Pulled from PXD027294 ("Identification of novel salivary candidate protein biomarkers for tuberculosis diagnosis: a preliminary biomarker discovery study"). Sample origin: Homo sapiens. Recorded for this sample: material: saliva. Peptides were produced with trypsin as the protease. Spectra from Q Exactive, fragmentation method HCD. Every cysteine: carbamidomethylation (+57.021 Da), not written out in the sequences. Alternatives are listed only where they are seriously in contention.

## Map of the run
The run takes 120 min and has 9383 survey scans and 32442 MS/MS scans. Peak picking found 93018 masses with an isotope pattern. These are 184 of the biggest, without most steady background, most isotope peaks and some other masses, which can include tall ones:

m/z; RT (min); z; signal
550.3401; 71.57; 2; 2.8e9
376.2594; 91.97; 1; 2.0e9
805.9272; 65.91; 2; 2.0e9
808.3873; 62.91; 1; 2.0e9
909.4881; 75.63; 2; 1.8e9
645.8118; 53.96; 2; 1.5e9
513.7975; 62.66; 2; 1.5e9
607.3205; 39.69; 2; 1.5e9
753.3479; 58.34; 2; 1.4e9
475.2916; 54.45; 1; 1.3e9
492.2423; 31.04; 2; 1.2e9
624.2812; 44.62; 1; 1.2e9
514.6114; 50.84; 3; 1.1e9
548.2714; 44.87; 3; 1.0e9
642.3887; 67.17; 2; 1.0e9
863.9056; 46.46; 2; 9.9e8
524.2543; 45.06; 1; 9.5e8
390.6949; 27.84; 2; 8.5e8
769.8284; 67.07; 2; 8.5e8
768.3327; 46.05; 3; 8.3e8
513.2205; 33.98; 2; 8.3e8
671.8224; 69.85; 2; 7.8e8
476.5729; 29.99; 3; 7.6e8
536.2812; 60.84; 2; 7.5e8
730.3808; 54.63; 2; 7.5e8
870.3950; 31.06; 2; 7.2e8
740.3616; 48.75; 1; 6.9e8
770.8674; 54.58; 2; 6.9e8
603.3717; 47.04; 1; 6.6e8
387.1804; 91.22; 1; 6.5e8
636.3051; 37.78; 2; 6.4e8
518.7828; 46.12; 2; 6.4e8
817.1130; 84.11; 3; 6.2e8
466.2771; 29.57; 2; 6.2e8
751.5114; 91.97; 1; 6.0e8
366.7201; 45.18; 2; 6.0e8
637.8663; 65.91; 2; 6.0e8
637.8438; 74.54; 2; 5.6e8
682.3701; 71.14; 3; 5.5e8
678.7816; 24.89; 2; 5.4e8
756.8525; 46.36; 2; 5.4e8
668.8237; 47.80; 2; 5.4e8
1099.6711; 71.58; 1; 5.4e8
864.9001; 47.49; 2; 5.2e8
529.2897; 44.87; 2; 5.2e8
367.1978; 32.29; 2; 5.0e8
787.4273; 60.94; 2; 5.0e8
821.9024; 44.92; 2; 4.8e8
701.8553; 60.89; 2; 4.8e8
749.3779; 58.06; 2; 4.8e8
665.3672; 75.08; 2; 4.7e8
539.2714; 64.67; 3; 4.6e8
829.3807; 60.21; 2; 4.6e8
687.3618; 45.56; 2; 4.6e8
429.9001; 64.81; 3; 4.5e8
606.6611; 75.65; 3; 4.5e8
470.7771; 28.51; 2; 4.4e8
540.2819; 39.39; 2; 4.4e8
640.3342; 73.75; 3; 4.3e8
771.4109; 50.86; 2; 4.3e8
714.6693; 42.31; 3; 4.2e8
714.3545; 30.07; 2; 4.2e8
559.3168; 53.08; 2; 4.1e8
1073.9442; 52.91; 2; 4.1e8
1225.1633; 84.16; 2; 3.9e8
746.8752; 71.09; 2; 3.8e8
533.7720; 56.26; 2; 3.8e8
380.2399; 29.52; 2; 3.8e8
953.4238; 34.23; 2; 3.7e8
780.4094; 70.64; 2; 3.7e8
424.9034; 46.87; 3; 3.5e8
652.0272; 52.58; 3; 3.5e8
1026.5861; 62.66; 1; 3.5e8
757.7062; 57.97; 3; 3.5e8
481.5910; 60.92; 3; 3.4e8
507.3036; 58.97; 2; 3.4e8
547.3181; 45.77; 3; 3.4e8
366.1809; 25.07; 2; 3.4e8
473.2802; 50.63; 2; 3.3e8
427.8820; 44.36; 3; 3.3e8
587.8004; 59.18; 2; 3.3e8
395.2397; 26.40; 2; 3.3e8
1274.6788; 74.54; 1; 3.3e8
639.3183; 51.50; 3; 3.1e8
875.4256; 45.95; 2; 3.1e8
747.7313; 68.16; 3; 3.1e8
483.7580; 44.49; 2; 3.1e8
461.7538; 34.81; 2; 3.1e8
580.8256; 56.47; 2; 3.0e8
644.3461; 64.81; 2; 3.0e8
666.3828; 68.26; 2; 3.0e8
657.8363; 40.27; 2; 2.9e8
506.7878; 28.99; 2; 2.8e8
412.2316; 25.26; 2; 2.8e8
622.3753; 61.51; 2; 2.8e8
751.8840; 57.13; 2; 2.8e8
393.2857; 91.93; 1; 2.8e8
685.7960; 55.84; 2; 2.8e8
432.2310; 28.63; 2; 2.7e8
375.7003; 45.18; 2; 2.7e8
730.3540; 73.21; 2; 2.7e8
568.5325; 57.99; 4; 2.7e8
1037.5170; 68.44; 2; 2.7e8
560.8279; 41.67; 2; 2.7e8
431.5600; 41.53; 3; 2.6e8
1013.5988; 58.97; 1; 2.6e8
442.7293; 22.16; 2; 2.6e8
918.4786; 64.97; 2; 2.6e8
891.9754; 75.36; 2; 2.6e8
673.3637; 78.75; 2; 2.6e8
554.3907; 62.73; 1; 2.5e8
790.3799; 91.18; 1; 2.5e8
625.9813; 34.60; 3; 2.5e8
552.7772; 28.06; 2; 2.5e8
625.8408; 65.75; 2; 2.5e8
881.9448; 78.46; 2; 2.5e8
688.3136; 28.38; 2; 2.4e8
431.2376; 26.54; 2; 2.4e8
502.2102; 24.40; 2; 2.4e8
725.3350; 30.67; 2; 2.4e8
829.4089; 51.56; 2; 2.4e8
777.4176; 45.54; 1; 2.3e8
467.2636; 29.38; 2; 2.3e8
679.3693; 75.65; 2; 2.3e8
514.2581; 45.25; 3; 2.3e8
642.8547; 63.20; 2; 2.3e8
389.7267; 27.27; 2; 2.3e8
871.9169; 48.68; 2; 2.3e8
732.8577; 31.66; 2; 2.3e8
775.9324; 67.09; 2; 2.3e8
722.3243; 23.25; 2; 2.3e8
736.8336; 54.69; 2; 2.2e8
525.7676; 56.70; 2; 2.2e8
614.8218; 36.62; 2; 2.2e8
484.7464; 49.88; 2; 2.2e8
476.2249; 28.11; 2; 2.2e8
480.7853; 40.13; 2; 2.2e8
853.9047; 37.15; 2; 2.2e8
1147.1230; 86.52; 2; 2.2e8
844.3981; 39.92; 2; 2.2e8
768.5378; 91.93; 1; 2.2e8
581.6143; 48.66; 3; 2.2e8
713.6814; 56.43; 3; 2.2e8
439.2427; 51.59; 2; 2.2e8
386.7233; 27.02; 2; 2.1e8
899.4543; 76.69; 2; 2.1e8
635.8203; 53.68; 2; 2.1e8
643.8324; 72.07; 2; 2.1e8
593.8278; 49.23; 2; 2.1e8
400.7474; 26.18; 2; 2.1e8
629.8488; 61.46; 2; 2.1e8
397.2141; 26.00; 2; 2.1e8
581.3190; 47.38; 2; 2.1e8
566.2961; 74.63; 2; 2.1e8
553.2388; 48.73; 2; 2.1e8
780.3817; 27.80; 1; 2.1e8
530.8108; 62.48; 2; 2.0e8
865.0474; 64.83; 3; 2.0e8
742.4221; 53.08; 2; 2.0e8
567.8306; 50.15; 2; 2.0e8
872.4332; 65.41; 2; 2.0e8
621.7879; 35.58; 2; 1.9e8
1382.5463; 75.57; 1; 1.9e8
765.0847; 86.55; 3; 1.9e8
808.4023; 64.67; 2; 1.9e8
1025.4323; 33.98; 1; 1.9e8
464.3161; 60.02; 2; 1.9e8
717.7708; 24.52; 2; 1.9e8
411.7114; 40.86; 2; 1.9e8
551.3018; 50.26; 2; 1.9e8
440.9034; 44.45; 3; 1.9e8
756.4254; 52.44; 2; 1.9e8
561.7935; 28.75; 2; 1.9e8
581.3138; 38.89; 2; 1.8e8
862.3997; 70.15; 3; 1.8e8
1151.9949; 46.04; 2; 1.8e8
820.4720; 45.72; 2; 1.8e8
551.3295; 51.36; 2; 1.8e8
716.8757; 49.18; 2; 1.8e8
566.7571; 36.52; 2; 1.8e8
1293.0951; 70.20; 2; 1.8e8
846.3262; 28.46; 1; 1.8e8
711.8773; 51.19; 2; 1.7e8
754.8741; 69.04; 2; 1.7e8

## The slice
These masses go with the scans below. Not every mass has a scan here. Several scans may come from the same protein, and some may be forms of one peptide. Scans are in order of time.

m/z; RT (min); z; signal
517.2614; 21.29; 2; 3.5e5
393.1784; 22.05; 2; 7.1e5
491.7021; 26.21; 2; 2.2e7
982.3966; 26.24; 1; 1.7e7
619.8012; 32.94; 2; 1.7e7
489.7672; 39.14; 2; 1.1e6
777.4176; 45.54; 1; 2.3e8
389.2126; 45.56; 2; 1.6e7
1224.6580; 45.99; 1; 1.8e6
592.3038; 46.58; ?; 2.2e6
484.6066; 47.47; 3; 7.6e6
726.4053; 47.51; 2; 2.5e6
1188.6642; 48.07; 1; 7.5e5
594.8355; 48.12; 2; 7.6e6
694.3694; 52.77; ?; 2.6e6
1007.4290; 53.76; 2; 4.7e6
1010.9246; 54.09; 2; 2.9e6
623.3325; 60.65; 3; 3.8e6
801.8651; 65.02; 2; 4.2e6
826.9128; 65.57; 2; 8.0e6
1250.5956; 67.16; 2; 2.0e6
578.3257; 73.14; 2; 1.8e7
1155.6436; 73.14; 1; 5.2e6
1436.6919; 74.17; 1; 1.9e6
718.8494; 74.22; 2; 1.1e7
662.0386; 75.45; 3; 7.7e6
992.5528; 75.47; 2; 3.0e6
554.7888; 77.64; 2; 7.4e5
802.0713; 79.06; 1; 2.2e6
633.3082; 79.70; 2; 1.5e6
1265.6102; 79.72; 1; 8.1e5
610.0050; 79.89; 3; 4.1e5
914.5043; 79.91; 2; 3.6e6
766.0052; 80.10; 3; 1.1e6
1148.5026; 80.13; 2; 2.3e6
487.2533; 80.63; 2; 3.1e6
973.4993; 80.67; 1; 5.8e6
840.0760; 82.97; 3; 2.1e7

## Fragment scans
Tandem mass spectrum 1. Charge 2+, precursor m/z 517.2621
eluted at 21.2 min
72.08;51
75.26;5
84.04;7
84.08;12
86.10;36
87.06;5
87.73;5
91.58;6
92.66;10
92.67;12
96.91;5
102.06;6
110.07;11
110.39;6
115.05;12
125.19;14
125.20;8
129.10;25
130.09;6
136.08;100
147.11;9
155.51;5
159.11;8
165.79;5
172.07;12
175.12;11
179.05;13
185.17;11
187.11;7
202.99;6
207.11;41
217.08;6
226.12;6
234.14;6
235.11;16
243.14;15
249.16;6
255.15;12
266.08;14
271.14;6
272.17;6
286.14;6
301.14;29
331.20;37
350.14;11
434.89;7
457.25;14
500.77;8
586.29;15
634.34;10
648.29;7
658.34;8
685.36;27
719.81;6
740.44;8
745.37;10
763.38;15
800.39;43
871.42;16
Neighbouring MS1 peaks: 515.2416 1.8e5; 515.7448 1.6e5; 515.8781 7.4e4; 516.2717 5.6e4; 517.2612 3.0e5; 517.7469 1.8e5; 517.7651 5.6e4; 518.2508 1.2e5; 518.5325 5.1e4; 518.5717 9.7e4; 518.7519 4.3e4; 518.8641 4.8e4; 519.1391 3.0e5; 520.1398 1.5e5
First choice: [Carbamyl]-AGVETTTPSK
Confidence: probable
Peak annotations: 72.08: imm V, 84.04: imm E-H2O, 84.08: imm K-NH3, 87.06: a1, 102.06: imm E, 115.05: b1, 129.10: y1-H2O, 130.09: y1-NH3, 147.11: y1, 172.07: b2, 234.14: y2, 243.14: a3, 271.14: b3, 286.14: int GVE, 331.20: y3, 634.34: y6, 745.37: y7-H2O, 763.38: y7, 800.39: b8

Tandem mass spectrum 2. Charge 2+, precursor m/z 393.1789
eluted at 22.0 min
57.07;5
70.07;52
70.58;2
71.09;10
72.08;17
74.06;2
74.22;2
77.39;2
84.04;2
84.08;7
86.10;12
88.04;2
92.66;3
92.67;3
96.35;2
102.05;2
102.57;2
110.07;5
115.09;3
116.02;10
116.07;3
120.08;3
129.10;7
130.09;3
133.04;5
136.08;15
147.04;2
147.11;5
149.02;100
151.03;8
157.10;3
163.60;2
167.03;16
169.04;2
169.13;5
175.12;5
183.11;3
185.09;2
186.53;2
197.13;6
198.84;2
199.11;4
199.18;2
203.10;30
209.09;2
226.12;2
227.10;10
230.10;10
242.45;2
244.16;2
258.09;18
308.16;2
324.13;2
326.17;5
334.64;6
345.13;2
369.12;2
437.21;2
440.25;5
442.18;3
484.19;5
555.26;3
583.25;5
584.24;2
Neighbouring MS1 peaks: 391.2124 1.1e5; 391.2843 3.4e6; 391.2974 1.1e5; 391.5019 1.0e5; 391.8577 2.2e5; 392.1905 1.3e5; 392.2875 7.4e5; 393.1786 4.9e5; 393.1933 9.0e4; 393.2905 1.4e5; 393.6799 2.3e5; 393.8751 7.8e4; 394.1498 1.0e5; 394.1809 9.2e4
First choice: VPEPCPS
Confidence: uncertain
Peak annotations: 70.07: imm P, 72.08: imm V, 84.04: imm E-H2O, 88.04: y1-H2O, 102.05: imm E, 133.04: imm C(cam), 169.13: a2, 185.09: y2-H2O, 197.13: b2, 203.10: y2, 308.16: b3-H2O, 326.17: b3, 345.13: y3-H2O, 442.18: y4-H2O, 484.19: int PEPC, 555.26: a5, 583.25: b5

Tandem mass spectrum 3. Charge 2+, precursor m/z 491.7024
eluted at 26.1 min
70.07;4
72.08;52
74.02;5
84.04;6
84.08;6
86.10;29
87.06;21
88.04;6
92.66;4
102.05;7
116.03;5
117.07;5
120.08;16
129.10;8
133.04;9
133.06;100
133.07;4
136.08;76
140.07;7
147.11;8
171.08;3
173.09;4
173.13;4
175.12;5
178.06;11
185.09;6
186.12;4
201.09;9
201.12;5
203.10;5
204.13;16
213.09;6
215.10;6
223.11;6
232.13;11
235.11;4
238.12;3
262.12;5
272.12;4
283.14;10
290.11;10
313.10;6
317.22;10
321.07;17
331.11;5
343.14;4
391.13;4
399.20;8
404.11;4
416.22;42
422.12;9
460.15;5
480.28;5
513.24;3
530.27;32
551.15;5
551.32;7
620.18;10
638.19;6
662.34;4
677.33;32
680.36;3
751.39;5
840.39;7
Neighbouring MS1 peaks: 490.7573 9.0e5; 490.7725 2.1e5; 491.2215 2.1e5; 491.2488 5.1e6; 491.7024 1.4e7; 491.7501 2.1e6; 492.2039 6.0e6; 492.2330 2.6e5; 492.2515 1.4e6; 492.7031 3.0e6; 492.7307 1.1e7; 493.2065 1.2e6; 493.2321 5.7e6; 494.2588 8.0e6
First choice: CCTESLVN
Confidence: secure
Peak annotations: 72.08: imm V, 84.04: imm E-H2O, 86.10: imm L/I, 87.06: imm N, 102.05: imm E, 116.03: y1-NH3, 133.04: a1, 133.06: y1, 215.10: y2-NH3, 232.13: y2, 321.07: b2, 391.13: int CTE, 404.11: b3-H2O, 422.12: b3, 551.15: b4, 620.18: b5-H2O, 638.19: b5

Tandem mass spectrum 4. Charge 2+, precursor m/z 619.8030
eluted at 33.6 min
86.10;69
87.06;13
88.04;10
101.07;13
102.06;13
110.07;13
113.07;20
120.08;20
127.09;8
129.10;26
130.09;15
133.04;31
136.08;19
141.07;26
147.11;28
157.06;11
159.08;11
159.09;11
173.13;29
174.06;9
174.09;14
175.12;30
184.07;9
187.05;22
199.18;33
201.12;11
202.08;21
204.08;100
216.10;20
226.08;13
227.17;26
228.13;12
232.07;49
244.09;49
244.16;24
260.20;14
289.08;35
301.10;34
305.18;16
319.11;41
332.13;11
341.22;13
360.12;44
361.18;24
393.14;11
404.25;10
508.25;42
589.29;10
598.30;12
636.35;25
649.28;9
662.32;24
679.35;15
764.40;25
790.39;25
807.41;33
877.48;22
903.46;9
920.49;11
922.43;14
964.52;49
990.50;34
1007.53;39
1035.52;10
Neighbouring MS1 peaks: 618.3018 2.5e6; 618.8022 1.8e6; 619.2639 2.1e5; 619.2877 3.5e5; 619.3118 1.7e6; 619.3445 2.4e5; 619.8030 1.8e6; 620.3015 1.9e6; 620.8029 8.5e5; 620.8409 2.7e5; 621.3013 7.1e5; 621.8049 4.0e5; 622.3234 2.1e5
First choice: CASLQK[Carbamyl]FGER
Confidence: uncertain
Next best: CASIQK[Carbamyl]FGER, uncertain
Peak annotations (first sequence): 86.10: imm L/I, 101.07: imm Q, 102.06: imm E, 120.08: imm F, 133.04: a1, 141.07: int AS-H2O, 159.08: int AS, 173.13: int SL-CO, 175.12: y1, 201.12: int SL, 204.08: a2, 232.07: b2, 301.10: b3-H2O, 319.11: b3, 361.18: y3, 508.25: y4, 662.32: y5-NH3, 679.35: y5, 790.39: y6-NH3, 807.41: y6, 920.49: y7, 990.50: y8-NH3, 1007.53: y8

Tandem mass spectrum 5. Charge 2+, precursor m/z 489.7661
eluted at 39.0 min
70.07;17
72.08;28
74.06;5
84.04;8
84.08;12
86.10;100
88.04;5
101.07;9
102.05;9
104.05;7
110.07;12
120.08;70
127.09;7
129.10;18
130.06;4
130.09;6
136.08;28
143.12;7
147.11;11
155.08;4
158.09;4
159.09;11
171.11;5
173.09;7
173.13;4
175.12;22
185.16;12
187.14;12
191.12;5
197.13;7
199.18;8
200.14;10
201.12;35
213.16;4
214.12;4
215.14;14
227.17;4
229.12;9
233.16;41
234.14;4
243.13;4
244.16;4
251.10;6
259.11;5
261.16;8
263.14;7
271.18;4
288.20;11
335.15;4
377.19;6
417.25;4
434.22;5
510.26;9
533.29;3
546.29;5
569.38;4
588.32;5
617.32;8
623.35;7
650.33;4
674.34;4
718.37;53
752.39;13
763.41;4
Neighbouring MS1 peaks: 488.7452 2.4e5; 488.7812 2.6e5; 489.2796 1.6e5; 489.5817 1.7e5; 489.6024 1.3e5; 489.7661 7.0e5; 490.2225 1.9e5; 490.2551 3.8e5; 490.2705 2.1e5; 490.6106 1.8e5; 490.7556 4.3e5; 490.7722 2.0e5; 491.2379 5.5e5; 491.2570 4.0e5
First choice: FITAEELR
Confidence: secure
Peak annotations: 74.06: imm T, 84.04: imm E-H2O, 86.10: imm L/I, 102.05: imm E, 120.08: imm F, 155.08: int TA-H2O, 158.09: y1-NH3, 173.09: int TA, 175.12: y1, 187.14: int IT-CO, 197.13: int IT-H2O, 215.14: int IT, 233.16: a2, 243.13: int EL, 261.16: b2, 271.18: y2-NH3, 288.20: y2, 417.25: y3, 546.29: y4, 617.32: y5, 718.37: y6

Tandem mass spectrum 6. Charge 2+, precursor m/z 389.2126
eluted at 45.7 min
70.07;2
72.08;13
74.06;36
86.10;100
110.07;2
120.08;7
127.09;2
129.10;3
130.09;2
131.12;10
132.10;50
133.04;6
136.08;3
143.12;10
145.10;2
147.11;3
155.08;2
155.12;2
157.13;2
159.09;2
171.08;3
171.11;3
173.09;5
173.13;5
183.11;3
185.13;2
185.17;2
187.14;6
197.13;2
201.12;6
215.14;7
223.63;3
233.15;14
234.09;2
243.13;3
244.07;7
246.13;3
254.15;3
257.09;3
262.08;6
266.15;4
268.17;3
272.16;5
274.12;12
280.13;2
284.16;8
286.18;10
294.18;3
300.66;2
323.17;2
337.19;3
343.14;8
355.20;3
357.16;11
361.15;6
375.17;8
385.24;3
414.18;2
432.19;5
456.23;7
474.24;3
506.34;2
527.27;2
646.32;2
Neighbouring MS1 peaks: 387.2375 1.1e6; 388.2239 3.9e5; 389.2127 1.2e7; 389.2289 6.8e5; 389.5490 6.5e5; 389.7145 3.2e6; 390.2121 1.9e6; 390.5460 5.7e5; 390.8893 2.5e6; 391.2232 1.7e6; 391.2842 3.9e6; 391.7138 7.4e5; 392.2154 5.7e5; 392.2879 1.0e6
First choice: LCTVATL
Confidence: probable
Peak annotations: 72.08: imm V, 74.06: imm T, 86.10: imm L/I, 132.10: y1, 133.04: imm C(cam), 143.12: int VA-CO, 145.10: int AT-CO, 155.08: int AT-H2O, 171.11: int VA, 173.09: int AT, 173.13: int TV-CO, 183.11: int TV-H2O, 201.12: int TV, 215.14: y2-H2O, 233.15: y2, 234.09: int CT-CO, 244.07: int CT-H2O, 246.13: a2, 254.15: int TVA-H2O, 262.08: int CT, 272.16: int TVA, 274.12: b2, 286.18: y3-H2O, 343.14: int CTV-H2O, 357.16: b3-H2O, 361.15: int CTV, 375.17: b3, 385.24: y4-H2O, 432.19: int CTVA, 456.23: b4-H2O, 474.24: b4, 527.27: b5-H2O, 646.32: b6

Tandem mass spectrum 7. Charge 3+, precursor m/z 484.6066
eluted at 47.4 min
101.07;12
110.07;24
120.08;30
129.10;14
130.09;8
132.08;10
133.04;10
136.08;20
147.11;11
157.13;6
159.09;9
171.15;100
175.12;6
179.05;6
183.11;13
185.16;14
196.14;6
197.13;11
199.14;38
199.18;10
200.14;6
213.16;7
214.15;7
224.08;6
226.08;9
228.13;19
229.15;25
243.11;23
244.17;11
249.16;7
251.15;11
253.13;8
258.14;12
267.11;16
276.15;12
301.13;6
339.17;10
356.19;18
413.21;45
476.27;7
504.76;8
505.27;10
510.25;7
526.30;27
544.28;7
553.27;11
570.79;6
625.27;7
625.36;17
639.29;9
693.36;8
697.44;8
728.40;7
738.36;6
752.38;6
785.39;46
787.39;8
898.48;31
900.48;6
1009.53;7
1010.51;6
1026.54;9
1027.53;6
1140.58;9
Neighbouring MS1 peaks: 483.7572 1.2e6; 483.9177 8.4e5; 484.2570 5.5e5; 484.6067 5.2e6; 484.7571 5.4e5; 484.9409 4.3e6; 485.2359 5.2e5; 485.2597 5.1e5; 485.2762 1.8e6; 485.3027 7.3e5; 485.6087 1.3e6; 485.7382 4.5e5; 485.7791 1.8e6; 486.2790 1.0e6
First choice: VVLNQLCVLHEK
Confidence: secure
Peak annotations: 101.07: imm Q, 110.07: imm H, 129.10: y1-H2O, 130.09: y1-NH3, 133.04: imm C(cam), 147.11: y1, 171.15: a2, 185.16: int VL-CO, 199.14: b2, 200.14: int LN-CO, 213.16: int VL, 228.13: int LN, 243.11: int NQ, 251.15: int LH, 258.14: y2-H2O, 267.11: int HE, 276.15: y2, 356.19: int LNQ, 413.21: y3, 504.76: y8-H2O(2+), 505.27: y8-H2O(2+) 13C, 510.25: int CVLH, 526.30: y4, 570.79: y9(2+), 625.36: y5, 785.39: y6, 898.48: y7, 1026.54: y8, 1140.58: y9

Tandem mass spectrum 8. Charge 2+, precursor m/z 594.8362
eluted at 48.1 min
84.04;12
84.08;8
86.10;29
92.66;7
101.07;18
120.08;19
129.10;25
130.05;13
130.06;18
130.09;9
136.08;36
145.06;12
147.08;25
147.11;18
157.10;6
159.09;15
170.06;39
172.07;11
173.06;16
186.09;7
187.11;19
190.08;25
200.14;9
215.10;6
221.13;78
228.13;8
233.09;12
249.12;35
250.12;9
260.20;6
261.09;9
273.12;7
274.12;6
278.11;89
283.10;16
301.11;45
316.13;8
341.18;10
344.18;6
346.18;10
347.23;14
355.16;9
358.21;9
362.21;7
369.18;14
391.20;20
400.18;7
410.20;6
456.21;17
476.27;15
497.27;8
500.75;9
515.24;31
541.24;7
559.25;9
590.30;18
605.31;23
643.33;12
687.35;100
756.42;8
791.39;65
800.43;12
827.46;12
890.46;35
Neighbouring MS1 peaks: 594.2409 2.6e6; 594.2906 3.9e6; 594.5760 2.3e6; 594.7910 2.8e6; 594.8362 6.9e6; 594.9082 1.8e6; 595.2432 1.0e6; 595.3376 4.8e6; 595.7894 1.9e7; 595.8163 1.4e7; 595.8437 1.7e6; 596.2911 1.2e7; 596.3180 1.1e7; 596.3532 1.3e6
First choice: TFIAIKPDGVQ
Confidence: secure
Peak annotations: 84.04: imm Q-NH3, 84.08: imm K-NH3, 86.10: imm L/I, 101.07: imm Q, 120.08: imm F, 130.05: y1-NH3, 147.08: y1, 221.13: a2, 228.13: y2-H2O, 249.12: b2, 341.18: int KPD, 362.21: b3, 369.18: int PDGV, 400.18: y4-H2O, 515.24: y5, 643.33: y6, 756.42: y7, 827.46: y8

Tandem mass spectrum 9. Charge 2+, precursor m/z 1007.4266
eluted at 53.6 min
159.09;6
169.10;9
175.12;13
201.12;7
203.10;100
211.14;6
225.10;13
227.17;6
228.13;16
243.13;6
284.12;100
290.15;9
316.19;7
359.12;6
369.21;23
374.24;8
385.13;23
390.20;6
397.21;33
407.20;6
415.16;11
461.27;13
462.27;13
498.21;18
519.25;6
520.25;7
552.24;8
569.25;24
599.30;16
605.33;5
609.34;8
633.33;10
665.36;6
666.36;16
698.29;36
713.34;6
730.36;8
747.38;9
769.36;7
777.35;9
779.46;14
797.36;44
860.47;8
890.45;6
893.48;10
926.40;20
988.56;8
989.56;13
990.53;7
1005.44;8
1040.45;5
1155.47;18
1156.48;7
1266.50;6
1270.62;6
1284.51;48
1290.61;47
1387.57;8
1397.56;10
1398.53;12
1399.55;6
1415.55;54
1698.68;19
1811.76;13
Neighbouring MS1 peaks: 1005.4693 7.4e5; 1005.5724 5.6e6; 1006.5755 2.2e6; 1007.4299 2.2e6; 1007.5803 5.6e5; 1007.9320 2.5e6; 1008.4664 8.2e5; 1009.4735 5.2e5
First choice: SHCIAEVENDEMPADLPS
Confidence: secure
Peak annotations: 169.10: int PA, 203.10: y2, 211.14: int LP, 225.10: b2, 284.12: int PAD, 316.19: y3, 359.12: int END, 385.13: b3, 397.21: int PADL, 498.21: b4, 569.25: b5, 599.30: y6, 698.29: b6, 769.36: a7, 797.36: b7, 926.40: b8, 1040.45: b9, 1155.47: b10, 1266.50: b11-H2O, 1284.51: b11, 1398.53: b12-NH3, 1415.55: b12, 1698.68: b15, 1811.76: b16

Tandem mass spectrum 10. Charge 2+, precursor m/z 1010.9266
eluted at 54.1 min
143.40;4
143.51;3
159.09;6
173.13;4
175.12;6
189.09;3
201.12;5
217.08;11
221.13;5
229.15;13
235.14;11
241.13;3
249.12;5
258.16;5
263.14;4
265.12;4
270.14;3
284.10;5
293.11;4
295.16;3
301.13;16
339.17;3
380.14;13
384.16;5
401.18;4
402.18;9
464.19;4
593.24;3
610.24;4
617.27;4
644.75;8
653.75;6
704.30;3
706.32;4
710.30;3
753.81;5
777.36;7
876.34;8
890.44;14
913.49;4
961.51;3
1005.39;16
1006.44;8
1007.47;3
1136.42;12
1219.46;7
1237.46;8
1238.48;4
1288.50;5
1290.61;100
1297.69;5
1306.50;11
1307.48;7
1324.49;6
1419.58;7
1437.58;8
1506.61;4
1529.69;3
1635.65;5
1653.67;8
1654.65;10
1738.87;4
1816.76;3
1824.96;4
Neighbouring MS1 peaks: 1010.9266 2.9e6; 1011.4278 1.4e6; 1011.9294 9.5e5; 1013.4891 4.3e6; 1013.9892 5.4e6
First choice: YHTSQSGDEMTSLSEYVS
Confidence: secure
Peak annotations: 301.13: b2, 380.14: int SEY, 402.18: b3, 610.24: b11-H2O(2+), 617.27: b5, 653.75: b12-H2O(2+), 704.30: b6, 710.30: b13-H2O(2+), 753.81: b14-H2O(2+), 876.34: b8, 1005.39: b9, 1136.42: b10, 1219.46: b11-H2O, 1237.46: b11, 1306.50: b12-H2O, 1307.48: b12-NH3, 1324.49: b12, 1419.58: b13-H2O, 1437.58: b13, 1506.61: b14-H2O, 1635.65: b15-H2O, 1653.67: b15, 1816.76: b16

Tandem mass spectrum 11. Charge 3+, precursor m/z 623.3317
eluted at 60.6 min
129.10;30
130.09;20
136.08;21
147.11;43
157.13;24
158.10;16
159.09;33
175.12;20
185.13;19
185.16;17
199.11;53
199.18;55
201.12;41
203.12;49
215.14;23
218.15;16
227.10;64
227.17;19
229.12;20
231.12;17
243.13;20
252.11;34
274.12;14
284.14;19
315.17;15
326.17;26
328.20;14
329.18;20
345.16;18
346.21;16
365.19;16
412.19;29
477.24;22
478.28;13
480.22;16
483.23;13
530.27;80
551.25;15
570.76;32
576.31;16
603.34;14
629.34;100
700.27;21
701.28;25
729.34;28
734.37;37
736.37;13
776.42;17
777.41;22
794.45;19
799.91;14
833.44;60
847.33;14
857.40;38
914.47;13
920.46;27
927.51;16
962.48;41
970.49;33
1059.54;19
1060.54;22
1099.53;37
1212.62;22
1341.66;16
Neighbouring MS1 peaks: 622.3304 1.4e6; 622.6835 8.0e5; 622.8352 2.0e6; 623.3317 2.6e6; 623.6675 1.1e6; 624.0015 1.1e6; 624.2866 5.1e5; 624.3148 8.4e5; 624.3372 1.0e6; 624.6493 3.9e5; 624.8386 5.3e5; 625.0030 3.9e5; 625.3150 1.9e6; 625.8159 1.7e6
First choice: no confident match

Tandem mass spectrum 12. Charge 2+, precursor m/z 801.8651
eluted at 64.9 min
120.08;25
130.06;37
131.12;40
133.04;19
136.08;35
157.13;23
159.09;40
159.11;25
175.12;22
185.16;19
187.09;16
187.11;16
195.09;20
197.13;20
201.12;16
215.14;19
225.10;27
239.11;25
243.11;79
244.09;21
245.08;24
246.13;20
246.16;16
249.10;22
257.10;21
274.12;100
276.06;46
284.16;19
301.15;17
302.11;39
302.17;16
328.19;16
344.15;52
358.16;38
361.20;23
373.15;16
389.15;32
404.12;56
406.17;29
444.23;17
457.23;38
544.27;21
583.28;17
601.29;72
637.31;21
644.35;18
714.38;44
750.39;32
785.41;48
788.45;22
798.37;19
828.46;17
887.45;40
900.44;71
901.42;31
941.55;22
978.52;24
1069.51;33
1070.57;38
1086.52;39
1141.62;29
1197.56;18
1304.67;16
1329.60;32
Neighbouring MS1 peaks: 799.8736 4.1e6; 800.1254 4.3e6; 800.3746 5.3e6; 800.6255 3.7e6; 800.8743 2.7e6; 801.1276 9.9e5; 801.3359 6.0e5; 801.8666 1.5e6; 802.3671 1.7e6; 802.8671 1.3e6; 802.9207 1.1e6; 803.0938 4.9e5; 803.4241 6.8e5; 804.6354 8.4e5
First choice: ICDQWDALGSLTHS
Confidence: secure
Peak annotations: 133.04: imm C(cam), 159.09: imm W, 225.10: y2-H2O, 243.11: y2, 246.13: a2, 274.12: b2, 284.16: int SLT-H2O, 302.17: int SLT, 344.15: y3, 373.15: int WDA, 389.15: b3, 404.12: int CDQ, 457.23: y4, 544.27: y5, 583.28: y6-H2O, 601.29: y6, 714.38: y7, 785.41: y8, 900.44: y9, 1086.52: y10, 1197.56: y11-NH3, 1329.60: y12

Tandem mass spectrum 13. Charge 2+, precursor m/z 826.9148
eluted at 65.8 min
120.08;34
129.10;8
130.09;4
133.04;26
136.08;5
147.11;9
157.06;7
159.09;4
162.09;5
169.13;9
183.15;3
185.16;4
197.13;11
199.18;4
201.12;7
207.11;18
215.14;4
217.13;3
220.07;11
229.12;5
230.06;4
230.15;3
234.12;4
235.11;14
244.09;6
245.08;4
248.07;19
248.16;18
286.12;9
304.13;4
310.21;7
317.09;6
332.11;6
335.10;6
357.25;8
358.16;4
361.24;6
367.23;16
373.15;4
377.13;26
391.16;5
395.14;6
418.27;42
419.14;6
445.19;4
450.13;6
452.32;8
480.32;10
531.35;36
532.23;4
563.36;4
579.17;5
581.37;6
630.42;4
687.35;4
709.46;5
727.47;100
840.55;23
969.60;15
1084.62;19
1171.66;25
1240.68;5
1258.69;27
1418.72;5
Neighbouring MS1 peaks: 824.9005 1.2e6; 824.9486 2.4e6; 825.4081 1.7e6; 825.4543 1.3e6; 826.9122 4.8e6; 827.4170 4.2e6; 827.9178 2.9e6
First choice: FSCSSDELPVLGLTK
Confidence: secure
Peak annotations: 120.08: imm F, 129.10: y1-H2O, 130.09: y1-NH3, 133.04: imm C(cam), 147.11: y1, 169.13: int PV-CO, 197.13: int PV, 207.11: a2, 215.14: int LT, 220.07: int SC-CO, 230.06: int SC-H2O, 230.15: y2-H2O, 235.11: b2, 245.08: int DE, 248.07: int SC, 248.16: y2, 310.21: int LPV, 317.09: int SCS-H2O, 332.11: int SDE, 335.10: int SCS, 358.16: int DEL, 361.24: y3, 367.23: int PVLG, 377.13: b3-H2O, 395.14: b3, 418.27: y4, 419.14: int SSDE, 445.19: int SDEL, 450.13: int CSSD, 480.32: int PVLGL, 531.35: y5, 581.37: int PVLGLT, 630.42: y6, 709.46: y7-H2O, 727.47: y7, 840.55: y8, 969.60: y9, 1084.62: y10, 1171.66: y11, 1240.68: y12-H2O, 1258.69: y12, 1418.72: y13

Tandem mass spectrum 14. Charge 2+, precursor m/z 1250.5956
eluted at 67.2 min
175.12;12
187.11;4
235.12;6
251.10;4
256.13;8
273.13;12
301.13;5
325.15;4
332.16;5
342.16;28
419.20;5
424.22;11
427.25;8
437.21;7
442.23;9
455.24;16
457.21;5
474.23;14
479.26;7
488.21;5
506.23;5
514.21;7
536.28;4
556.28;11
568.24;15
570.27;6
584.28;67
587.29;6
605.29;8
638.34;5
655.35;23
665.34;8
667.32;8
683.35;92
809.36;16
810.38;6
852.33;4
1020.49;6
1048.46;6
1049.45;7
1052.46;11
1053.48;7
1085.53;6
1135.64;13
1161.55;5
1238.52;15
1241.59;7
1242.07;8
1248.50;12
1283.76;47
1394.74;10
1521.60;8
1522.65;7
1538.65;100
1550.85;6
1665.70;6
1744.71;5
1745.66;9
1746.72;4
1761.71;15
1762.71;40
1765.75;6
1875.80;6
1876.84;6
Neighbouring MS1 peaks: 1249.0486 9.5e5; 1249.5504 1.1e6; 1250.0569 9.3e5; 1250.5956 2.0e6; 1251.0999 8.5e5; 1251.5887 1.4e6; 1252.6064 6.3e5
First choice: HPDSTTLCLIAAEAGLSEEETQK
Confidence: uncertain
Next best: NMYTVQNNSAGPYFNPRSRQR, outside chance
Peak annotations (first sequence): 235.12: b2, 1020.49: y9, 1241.59: prec-H2O(2+), 1242.07: prec-NH3(2+)

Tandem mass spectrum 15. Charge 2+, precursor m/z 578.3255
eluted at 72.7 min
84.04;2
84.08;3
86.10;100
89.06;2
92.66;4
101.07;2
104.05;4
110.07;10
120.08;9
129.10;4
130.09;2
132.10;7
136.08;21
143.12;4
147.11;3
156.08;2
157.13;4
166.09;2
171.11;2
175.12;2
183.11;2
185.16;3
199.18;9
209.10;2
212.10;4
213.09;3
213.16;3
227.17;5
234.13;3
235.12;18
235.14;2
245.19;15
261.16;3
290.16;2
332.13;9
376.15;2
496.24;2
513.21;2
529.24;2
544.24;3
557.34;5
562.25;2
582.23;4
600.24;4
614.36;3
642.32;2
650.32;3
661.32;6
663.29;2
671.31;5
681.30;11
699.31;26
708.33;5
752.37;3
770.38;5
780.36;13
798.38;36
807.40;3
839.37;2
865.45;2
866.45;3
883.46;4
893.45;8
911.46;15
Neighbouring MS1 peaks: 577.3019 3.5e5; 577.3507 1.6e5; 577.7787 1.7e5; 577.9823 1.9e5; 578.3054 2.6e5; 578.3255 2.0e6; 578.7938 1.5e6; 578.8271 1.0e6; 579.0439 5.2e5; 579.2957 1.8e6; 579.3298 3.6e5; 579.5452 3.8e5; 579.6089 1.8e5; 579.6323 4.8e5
First choice: HPDYSVVLLL
Confidence: secure
Peak annotations: 86.10: imm L/I, 110.07: imm H, 132.10: y1, 136.08: imm Y, 185.16: int VL-CO, 213.09: int PD, 213.16: int VL, 227.17: y2-H2O, 235.12: b2, 245.19: y2, 332.13: b3-H2O, 376.15: int PDY, 513.21: b4, 562.25: int PDYSV, 582.23: b5-H2O, 600.24: b5, 661.32: int PDYSVV, 671.31: a6, 681.30: b6-H2O, 699.31: b6, 770.38: a7, 780.36: b7-H2O, 798.38: b7, 883.46: a8, 893.45: b8-H2O, 911.46: b8

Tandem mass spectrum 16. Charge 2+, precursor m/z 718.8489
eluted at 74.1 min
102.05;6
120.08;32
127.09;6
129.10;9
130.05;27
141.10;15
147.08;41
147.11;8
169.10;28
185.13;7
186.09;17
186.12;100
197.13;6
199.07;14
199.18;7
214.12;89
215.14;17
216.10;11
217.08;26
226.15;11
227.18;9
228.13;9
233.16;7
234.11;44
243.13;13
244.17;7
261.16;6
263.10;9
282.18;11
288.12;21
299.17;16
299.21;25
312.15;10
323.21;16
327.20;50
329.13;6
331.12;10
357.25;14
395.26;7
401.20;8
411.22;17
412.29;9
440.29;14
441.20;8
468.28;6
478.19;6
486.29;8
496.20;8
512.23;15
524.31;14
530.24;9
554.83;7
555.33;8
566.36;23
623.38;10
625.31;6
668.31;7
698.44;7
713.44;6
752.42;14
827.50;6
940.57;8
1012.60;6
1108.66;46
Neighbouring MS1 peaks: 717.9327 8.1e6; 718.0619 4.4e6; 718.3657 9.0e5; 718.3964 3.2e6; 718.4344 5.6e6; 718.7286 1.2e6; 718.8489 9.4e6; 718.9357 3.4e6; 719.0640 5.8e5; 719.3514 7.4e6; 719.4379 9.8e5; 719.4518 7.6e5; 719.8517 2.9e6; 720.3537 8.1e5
First choice: ELSEALGQIFDSQ
Confidence: probable
Peak annotations: 102.05: a1, 120.08: imm F, 130.05: y1-NH3, 147.08: y1, 215.14: a2, 216.10: y2-H2O, 217.08: y2-NH3, 234.11: y2, 243.13: b2, 288.12: int SEA, 299.17: int LGQ, 312.15: b3-H2O, 331.12: y3-H2O, 401.20: int LSEA, 441.20: b4-H2O, 478.19: y4-H2O, 496.20: y4, 512.23: b5-H2O, 530.24: b5

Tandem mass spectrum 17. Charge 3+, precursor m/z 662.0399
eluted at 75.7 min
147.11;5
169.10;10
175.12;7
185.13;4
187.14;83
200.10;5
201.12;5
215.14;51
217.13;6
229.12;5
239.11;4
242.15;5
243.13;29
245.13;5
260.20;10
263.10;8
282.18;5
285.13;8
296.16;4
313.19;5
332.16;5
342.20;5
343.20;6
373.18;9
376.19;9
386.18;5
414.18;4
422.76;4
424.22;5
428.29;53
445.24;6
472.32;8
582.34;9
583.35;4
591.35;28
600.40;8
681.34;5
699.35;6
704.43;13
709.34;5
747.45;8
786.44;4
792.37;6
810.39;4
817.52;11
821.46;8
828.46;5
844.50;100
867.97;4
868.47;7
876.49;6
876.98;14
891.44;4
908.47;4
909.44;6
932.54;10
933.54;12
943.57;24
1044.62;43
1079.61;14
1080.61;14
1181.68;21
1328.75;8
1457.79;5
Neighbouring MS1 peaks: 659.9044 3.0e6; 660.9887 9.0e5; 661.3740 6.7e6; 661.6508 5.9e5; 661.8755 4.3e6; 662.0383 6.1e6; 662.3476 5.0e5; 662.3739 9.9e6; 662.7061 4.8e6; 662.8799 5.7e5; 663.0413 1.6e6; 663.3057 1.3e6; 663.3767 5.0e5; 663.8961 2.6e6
First choice: TLQALEFHTVPFQLLAR
Confidence: secure
Peak annotations: 175.12: y1, 185.13: int AL, 187.14: a2, 200.10: int QA, 201.12: int TV, 215.14: b2, 217.13: int PF-CO, 239.11: int HT, 242.15: int LQ, 243.13: int LE, 245.13: int PF, 285.13: int FH, 313.19: int LQA, 343.20: b3, 373.18: int PFQ, 386.18: int FHT, 414.18: int EFH, 422.76: y7(2+), 445.24: int TVPF, 472.32: y4, 582.34: y10-H2O(2+), 591.35: y10(2+), 747.45: y6, 821.46: y14(2+), 844.50: y7, 876.98: y15-NH3(2+), 943.57: y8, 1044.62: y9, 1181.68: y10, 1328.75: y11, 1457.79: y12

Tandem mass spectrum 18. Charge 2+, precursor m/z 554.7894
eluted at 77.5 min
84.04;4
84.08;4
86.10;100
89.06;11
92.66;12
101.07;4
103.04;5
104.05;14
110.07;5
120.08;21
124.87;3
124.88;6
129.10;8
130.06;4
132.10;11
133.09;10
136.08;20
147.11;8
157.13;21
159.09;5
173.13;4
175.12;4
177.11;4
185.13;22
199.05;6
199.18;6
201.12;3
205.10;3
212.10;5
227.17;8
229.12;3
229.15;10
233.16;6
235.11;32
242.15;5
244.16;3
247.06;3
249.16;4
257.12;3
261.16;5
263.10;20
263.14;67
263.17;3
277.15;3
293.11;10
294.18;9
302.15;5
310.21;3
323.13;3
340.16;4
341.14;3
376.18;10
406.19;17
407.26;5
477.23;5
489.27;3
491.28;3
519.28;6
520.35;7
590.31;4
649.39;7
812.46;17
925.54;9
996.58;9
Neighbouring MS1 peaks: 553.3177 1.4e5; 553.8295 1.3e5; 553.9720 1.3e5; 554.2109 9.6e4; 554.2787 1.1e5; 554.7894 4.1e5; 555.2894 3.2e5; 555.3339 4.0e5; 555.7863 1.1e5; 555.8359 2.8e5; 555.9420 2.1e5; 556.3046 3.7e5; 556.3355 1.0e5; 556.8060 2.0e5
First choice: DFLLQQTML
Confidence: probable
Peak annotations: 84.04: imm Q-NH3, 86.10: imm L/I, 101.07: imm Q, 104.05: imm M, 120.08: imm F, 132.10: y1, 199.18: int LL-CO, 227.17: int LL, 233.16: int FL-CO, 235.11: a2, 242.15: int LQ, 257.12: int QQ, 261.16: int FL, 263.10: b2, 263.14: y2, 376.18: b3, 489.27: b4

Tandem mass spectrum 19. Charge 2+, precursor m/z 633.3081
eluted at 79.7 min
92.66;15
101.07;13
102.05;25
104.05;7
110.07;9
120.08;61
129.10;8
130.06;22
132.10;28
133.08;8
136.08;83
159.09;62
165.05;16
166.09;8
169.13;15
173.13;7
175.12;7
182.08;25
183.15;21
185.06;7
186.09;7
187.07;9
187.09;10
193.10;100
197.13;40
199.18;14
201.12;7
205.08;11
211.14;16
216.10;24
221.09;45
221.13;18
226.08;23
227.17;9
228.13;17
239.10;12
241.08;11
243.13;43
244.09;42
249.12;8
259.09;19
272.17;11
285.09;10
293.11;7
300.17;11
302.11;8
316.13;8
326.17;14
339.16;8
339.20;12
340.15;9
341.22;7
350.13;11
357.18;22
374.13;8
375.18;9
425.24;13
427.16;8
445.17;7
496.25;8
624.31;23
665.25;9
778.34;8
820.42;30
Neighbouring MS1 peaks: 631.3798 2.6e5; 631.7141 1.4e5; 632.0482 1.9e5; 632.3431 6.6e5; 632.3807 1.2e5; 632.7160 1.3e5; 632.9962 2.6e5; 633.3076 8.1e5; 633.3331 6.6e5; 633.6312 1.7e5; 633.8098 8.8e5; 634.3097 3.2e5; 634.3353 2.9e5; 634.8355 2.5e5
First choice: GYEEWLLNEI
Confidence: secure
Peak annotations: 102.05: imm E, 132.10: y1, 136.08: imm Y, 159.09: imm W, 193.10: a2, 221.09: b2, 243.13: y2-H2O, 341.22: int LLN, 350.13: b3, 357.18: y3-H2O, 375.18: y3, 427.16: int EEW-H2O, 445.17: int EEW, 665.25: b5, 778.34: b6

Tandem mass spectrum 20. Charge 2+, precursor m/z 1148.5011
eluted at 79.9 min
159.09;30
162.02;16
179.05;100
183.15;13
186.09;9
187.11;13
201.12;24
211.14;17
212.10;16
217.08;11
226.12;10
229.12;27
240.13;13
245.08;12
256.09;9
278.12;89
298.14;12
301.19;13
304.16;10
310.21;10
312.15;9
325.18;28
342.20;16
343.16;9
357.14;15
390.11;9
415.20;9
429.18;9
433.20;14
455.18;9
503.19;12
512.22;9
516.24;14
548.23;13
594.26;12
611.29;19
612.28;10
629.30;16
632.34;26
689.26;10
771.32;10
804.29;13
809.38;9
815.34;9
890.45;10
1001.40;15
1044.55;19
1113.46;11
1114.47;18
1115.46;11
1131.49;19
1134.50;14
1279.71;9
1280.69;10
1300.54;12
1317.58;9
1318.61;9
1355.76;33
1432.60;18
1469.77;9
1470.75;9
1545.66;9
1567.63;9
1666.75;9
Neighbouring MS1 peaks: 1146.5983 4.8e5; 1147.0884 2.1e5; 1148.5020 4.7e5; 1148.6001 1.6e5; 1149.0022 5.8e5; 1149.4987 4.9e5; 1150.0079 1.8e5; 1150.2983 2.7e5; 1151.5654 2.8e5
First choice: GQWGTVCDNLWDLTDASVVC
Confidence: probable
Peak annotations: 159.09: imm W, 179.05: y1, 186.09: b2, 187.11: int SV, 201.12: int TV, 217.08: int TD, 229.12: int DL, 278.12: y2, 343.16: int DNL, 390.11: int CDN, 415.20: int LWD, 429.18: b4, 503.19: int CDNL, 512.22: b5-H2O, 611.29: b6-H2O, 612.28: b6-NH3, 629.30: b6, 771.32: b7-H2O, 1001.40: b9-NH3, 1113.46: b10-H2O, 1114.47: b10-NH3, 1131.49: b10, 1300.54: b11-NH3, 1317.58: b11, 1432.60: b12, 1545.66: b13

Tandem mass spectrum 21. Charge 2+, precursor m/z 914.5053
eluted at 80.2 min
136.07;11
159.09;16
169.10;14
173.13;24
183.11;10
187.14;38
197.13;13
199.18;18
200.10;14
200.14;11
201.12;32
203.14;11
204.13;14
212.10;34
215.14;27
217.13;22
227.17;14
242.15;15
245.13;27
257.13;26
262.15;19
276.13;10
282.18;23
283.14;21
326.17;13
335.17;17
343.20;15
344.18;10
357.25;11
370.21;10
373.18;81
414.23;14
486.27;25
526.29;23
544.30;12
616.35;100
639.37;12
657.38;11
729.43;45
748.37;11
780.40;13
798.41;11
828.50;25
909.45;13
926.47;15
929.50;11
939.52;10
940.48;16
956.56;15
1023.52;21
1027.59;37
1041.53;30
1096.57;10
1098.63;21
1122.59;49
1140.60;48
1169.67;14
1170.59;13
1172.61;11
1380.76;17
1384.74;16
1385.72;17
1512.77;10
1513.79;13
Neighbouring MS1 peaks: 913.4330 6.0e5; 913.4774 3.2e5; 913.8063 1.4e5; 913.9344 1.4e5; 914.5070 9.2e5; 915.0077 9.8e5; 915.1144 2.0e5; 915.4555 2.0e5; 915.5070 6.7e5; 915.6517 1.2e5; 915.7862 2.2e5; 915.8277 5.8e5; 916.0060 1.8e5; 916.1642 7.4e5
First choice: TLQALEFHTVPFQLLA
Confidence: secure
Peak annotations: 187.14: a2, 197.13: b2-H2O, 203.14: y2, 215.14: b2, 326.17: b3-NH3, 343.20: b3, 373.18: int PFQ, 414.23: b4, 486.27: int PFQL, 748.37: b13-NH3(2+), 940.48: b8, 1023.52: b9-H2O, 1041.53: b9, 1122.59: b10-H2O, 1140.60: b10, 1512.77: b13

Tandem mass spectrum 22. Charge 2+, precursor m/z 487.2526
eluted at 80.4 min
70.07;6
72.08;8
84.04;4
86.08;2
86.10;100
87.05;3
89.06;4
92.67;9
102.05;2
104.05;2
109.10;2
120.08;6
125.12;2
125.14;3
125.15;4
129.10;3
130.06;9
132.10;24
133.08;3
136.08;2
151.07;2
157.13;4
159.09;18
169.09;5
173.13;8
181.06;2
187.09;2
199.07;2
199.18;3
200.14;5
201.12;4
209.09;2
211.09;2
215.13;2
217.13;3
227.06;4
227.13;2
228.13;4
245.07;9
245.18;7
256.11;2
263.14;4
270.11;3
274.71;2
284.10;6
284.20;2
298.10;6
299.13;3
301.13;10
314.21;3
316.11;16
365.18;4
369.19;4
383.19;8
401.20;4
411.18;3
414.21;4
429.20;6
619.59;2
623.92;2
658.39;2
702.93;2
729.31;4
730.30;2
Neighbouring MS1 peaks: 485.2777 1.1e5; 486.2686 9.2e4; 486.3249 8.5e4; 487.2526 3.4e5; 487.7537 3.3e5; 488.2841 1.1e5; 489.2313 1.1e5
First choice: EDAIWNLL
Confidence: probable
Peak annotations: 84.04: imm E-H2O, 86.10: imm L/I, 87.05: imm N, 102.05: a1, 132.10: y1, 159.09: imm W, 200.14: int NL-CO, 227.06: b2-H2O, 228.13: int NL, 245.07: b2, 245.18: y2, 298.10: b3-H2O, 301.13: int WN, 316.11: b3, 401.20: a4, 411.18: b4-H2O, 414.21: int IWN, 429.20: b4, 658.39: y5

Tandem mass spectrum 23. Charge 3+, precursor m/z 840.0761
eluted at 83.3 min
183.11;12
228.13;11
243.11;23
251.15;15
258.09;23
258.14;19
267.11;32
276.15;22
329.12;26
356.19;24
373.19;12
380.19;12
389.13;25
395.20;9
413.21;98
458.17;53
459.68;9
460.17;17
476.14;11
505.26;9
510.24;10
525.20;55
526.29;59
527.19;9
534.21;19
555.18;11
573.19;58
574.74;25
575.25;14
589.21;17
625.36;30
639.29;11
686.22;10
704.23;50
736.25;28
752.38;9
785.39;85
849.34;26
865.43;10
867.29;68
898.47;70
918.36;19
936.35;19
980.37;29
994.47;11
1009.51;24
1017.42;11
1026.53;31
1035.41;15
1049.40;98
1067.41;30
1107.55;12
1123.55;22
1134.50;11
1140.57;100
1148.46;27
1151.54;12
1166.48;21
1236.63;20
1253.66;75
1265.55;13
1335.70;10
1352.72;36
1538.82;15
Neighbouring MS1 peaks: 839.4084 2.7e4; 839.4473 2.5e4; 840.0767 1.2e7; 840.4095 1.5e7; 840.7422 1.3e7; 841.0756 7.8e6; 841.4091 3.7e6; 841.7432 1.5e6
Relative to scan 7, this peptide measures about 1066.41 Da heavier. The peaks in common include that scan's y2, y3, y4, y5, y6, y7, y8 and y9. Moved by the same mass: scan 7's b2 to 1265.55 (b11 here).
First choice: PMCAEDYLSVVLNQLCVLHEK
Confidence: uncertain
Next best: MPCAEDYLSVVLNQLCVLHEK, outside chance
Peak annotations (first sequence): 228.13: int LN, 243.11: int NQ, 251.15: int LH, 258.14: y2-H2O, 267.11: int HE, 276.15: y2, 356.19: int LNQ, 373.19: int LCV, 380.19: int LHE, 389.13: b3, 395.20: y3-H2O, 413.21: y3, 460.17: b4, 476.14: int CAED, 505.26: y8-NH3(2+), 510.24: int CVLH, 526.29: y4, 589.21: b5, 625.36: y5, 686.22: b6-H2O, 704.23: b6, 785.39: y6, 867.29: b7, 898.47: y7, 980.37: b8, 1009.51: y8-NH3, 1026.53: y8, 1049.40: b9-H2O, 1067.41: b9, 1123.55: y9-NH3, 1140.57: y9, 1148.46: b10-H2O, 1166.48: b10, 1236.63: y10-NH3, 1253.66: y10, 1265.55: b11, 1335.70: y11-NH3, 1352.72: y11, 1538.82: y13

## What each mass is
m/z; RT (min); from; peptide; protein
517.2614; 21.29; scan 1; [Carbamyl]-AGVETTTPSK; IGLC2 (or a close relative)
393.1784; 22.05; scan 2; VPEPCPS (uncertain); SPRR1A (or a close relative), if the peptide is right
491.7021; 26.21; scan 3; CCTESLVN; ALB
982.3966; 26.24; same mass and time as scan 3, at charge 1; CCTESLVN; ALB
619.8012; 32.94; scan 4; CASLQK[Carbamyl]FGER (I or L uncertain); ALB
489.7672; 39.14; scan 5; FITAEELR; ACTN4
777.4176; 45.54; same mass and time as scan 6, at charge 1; LCTVATL; ALB
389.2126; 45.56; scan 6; LCTVATL; ALB
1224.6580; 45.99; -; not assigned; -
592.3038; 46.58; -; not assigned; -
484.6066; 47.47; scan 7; VVLNQLCVLHEK; ALB
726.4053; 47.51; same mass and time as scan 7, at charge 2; VVLNQLCVLHEK; ALB
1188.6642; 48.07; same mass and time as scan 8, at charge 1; TFIAIKPDGVQ; NME2 (or a close relative)
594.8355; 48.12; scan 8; TFIAIKPDGVQ; NME2 (or a close relative)
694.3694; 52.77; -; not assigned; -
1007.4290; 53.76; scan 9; SHCIAEVENDEMPADLPS; ALB
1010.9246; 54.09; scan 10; YHTSQSGDEMTSLSEYVS; HSP90AB1
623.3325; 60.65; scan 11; not assigned; -
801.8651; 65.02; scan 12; ICDQWDALGSLTHS; ACTN4
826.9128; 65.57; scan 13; FSCSSDELPVLGLTK; LGALS3BP
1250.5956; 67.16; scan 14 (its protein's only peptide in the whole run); HPDSTTLCLIAAEAGLSEEETQK (uncertain); HOPX, if the peptide is right (rests on one peptide)
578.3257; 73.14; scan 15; HPDYSVVLLL; ALB
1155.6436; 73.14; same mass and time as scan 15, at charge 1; HPDYSVVLLL; ALB
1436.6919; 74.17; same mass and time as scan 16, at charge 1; ELSEALGQIFDSQ; LGALS3BP
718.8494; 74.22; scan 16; ELSEALGQIFDSQ; LGALS3BP
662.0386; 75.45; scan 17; TLQALEFHTVPFQLLAR; LGALS3BP
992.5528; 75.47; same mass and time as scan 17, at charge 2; TLQALEFHTVPFQLLAR; LGALS3BP
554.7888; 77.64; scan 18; DFLLQQTML; GLO1
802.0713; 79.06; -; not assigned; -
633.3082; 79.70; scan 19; GYEEWLLNEI; ACTN4 (or a close relative)
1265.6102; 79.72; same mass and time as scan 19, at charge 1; GYEEWLLNEI; ACTN4 (or a close relative)
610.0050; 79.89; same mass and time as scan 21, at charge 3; TLQALEFHTVPFQLLA; LGALS3BP
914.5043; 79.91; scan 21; TLQALEFHTVPFQLLA; LGALS3BP
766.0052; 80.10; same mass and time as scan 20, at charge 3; GQWGTVCDNLWDLTDASVVC; LGALS3BP
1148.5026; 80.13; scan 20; GQWGTVCDNLWDLTDASVVC; LGALS3BP
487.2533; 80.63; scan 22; EDAIWNLL; LTF
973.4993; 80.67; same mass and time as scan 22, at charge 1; EDAIWNLL; LTF
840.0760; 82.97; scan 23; PMCAEDYLSVVLNQLCVLHEK (uncertain); -

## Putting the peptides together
- Scans 3, 4, 6, 7, 9 and 15: 6 peptides of Albumin (ALB, P02768). These scans cover residues 98-104, 224-233, 311-328, 362-371, 479-490 and 500-507 of its 609 residues.
- Scans 5, 12 and 19: 3 peptides of Alpha-actinin-4 (ACTN4, O43707). These scans cover residues 396-405, 498-511 and 861-868 of its 911 residues. 1 of the peptides could also come from a close relative.
- Scans 13, 16, 17, 20 and 21: 5 peptides of Galectin-3-binding protein (LGALS3BP, Q08380). These scans cover residues 43-62, 138-150, 377-393 and 494-508 of its 585 residues.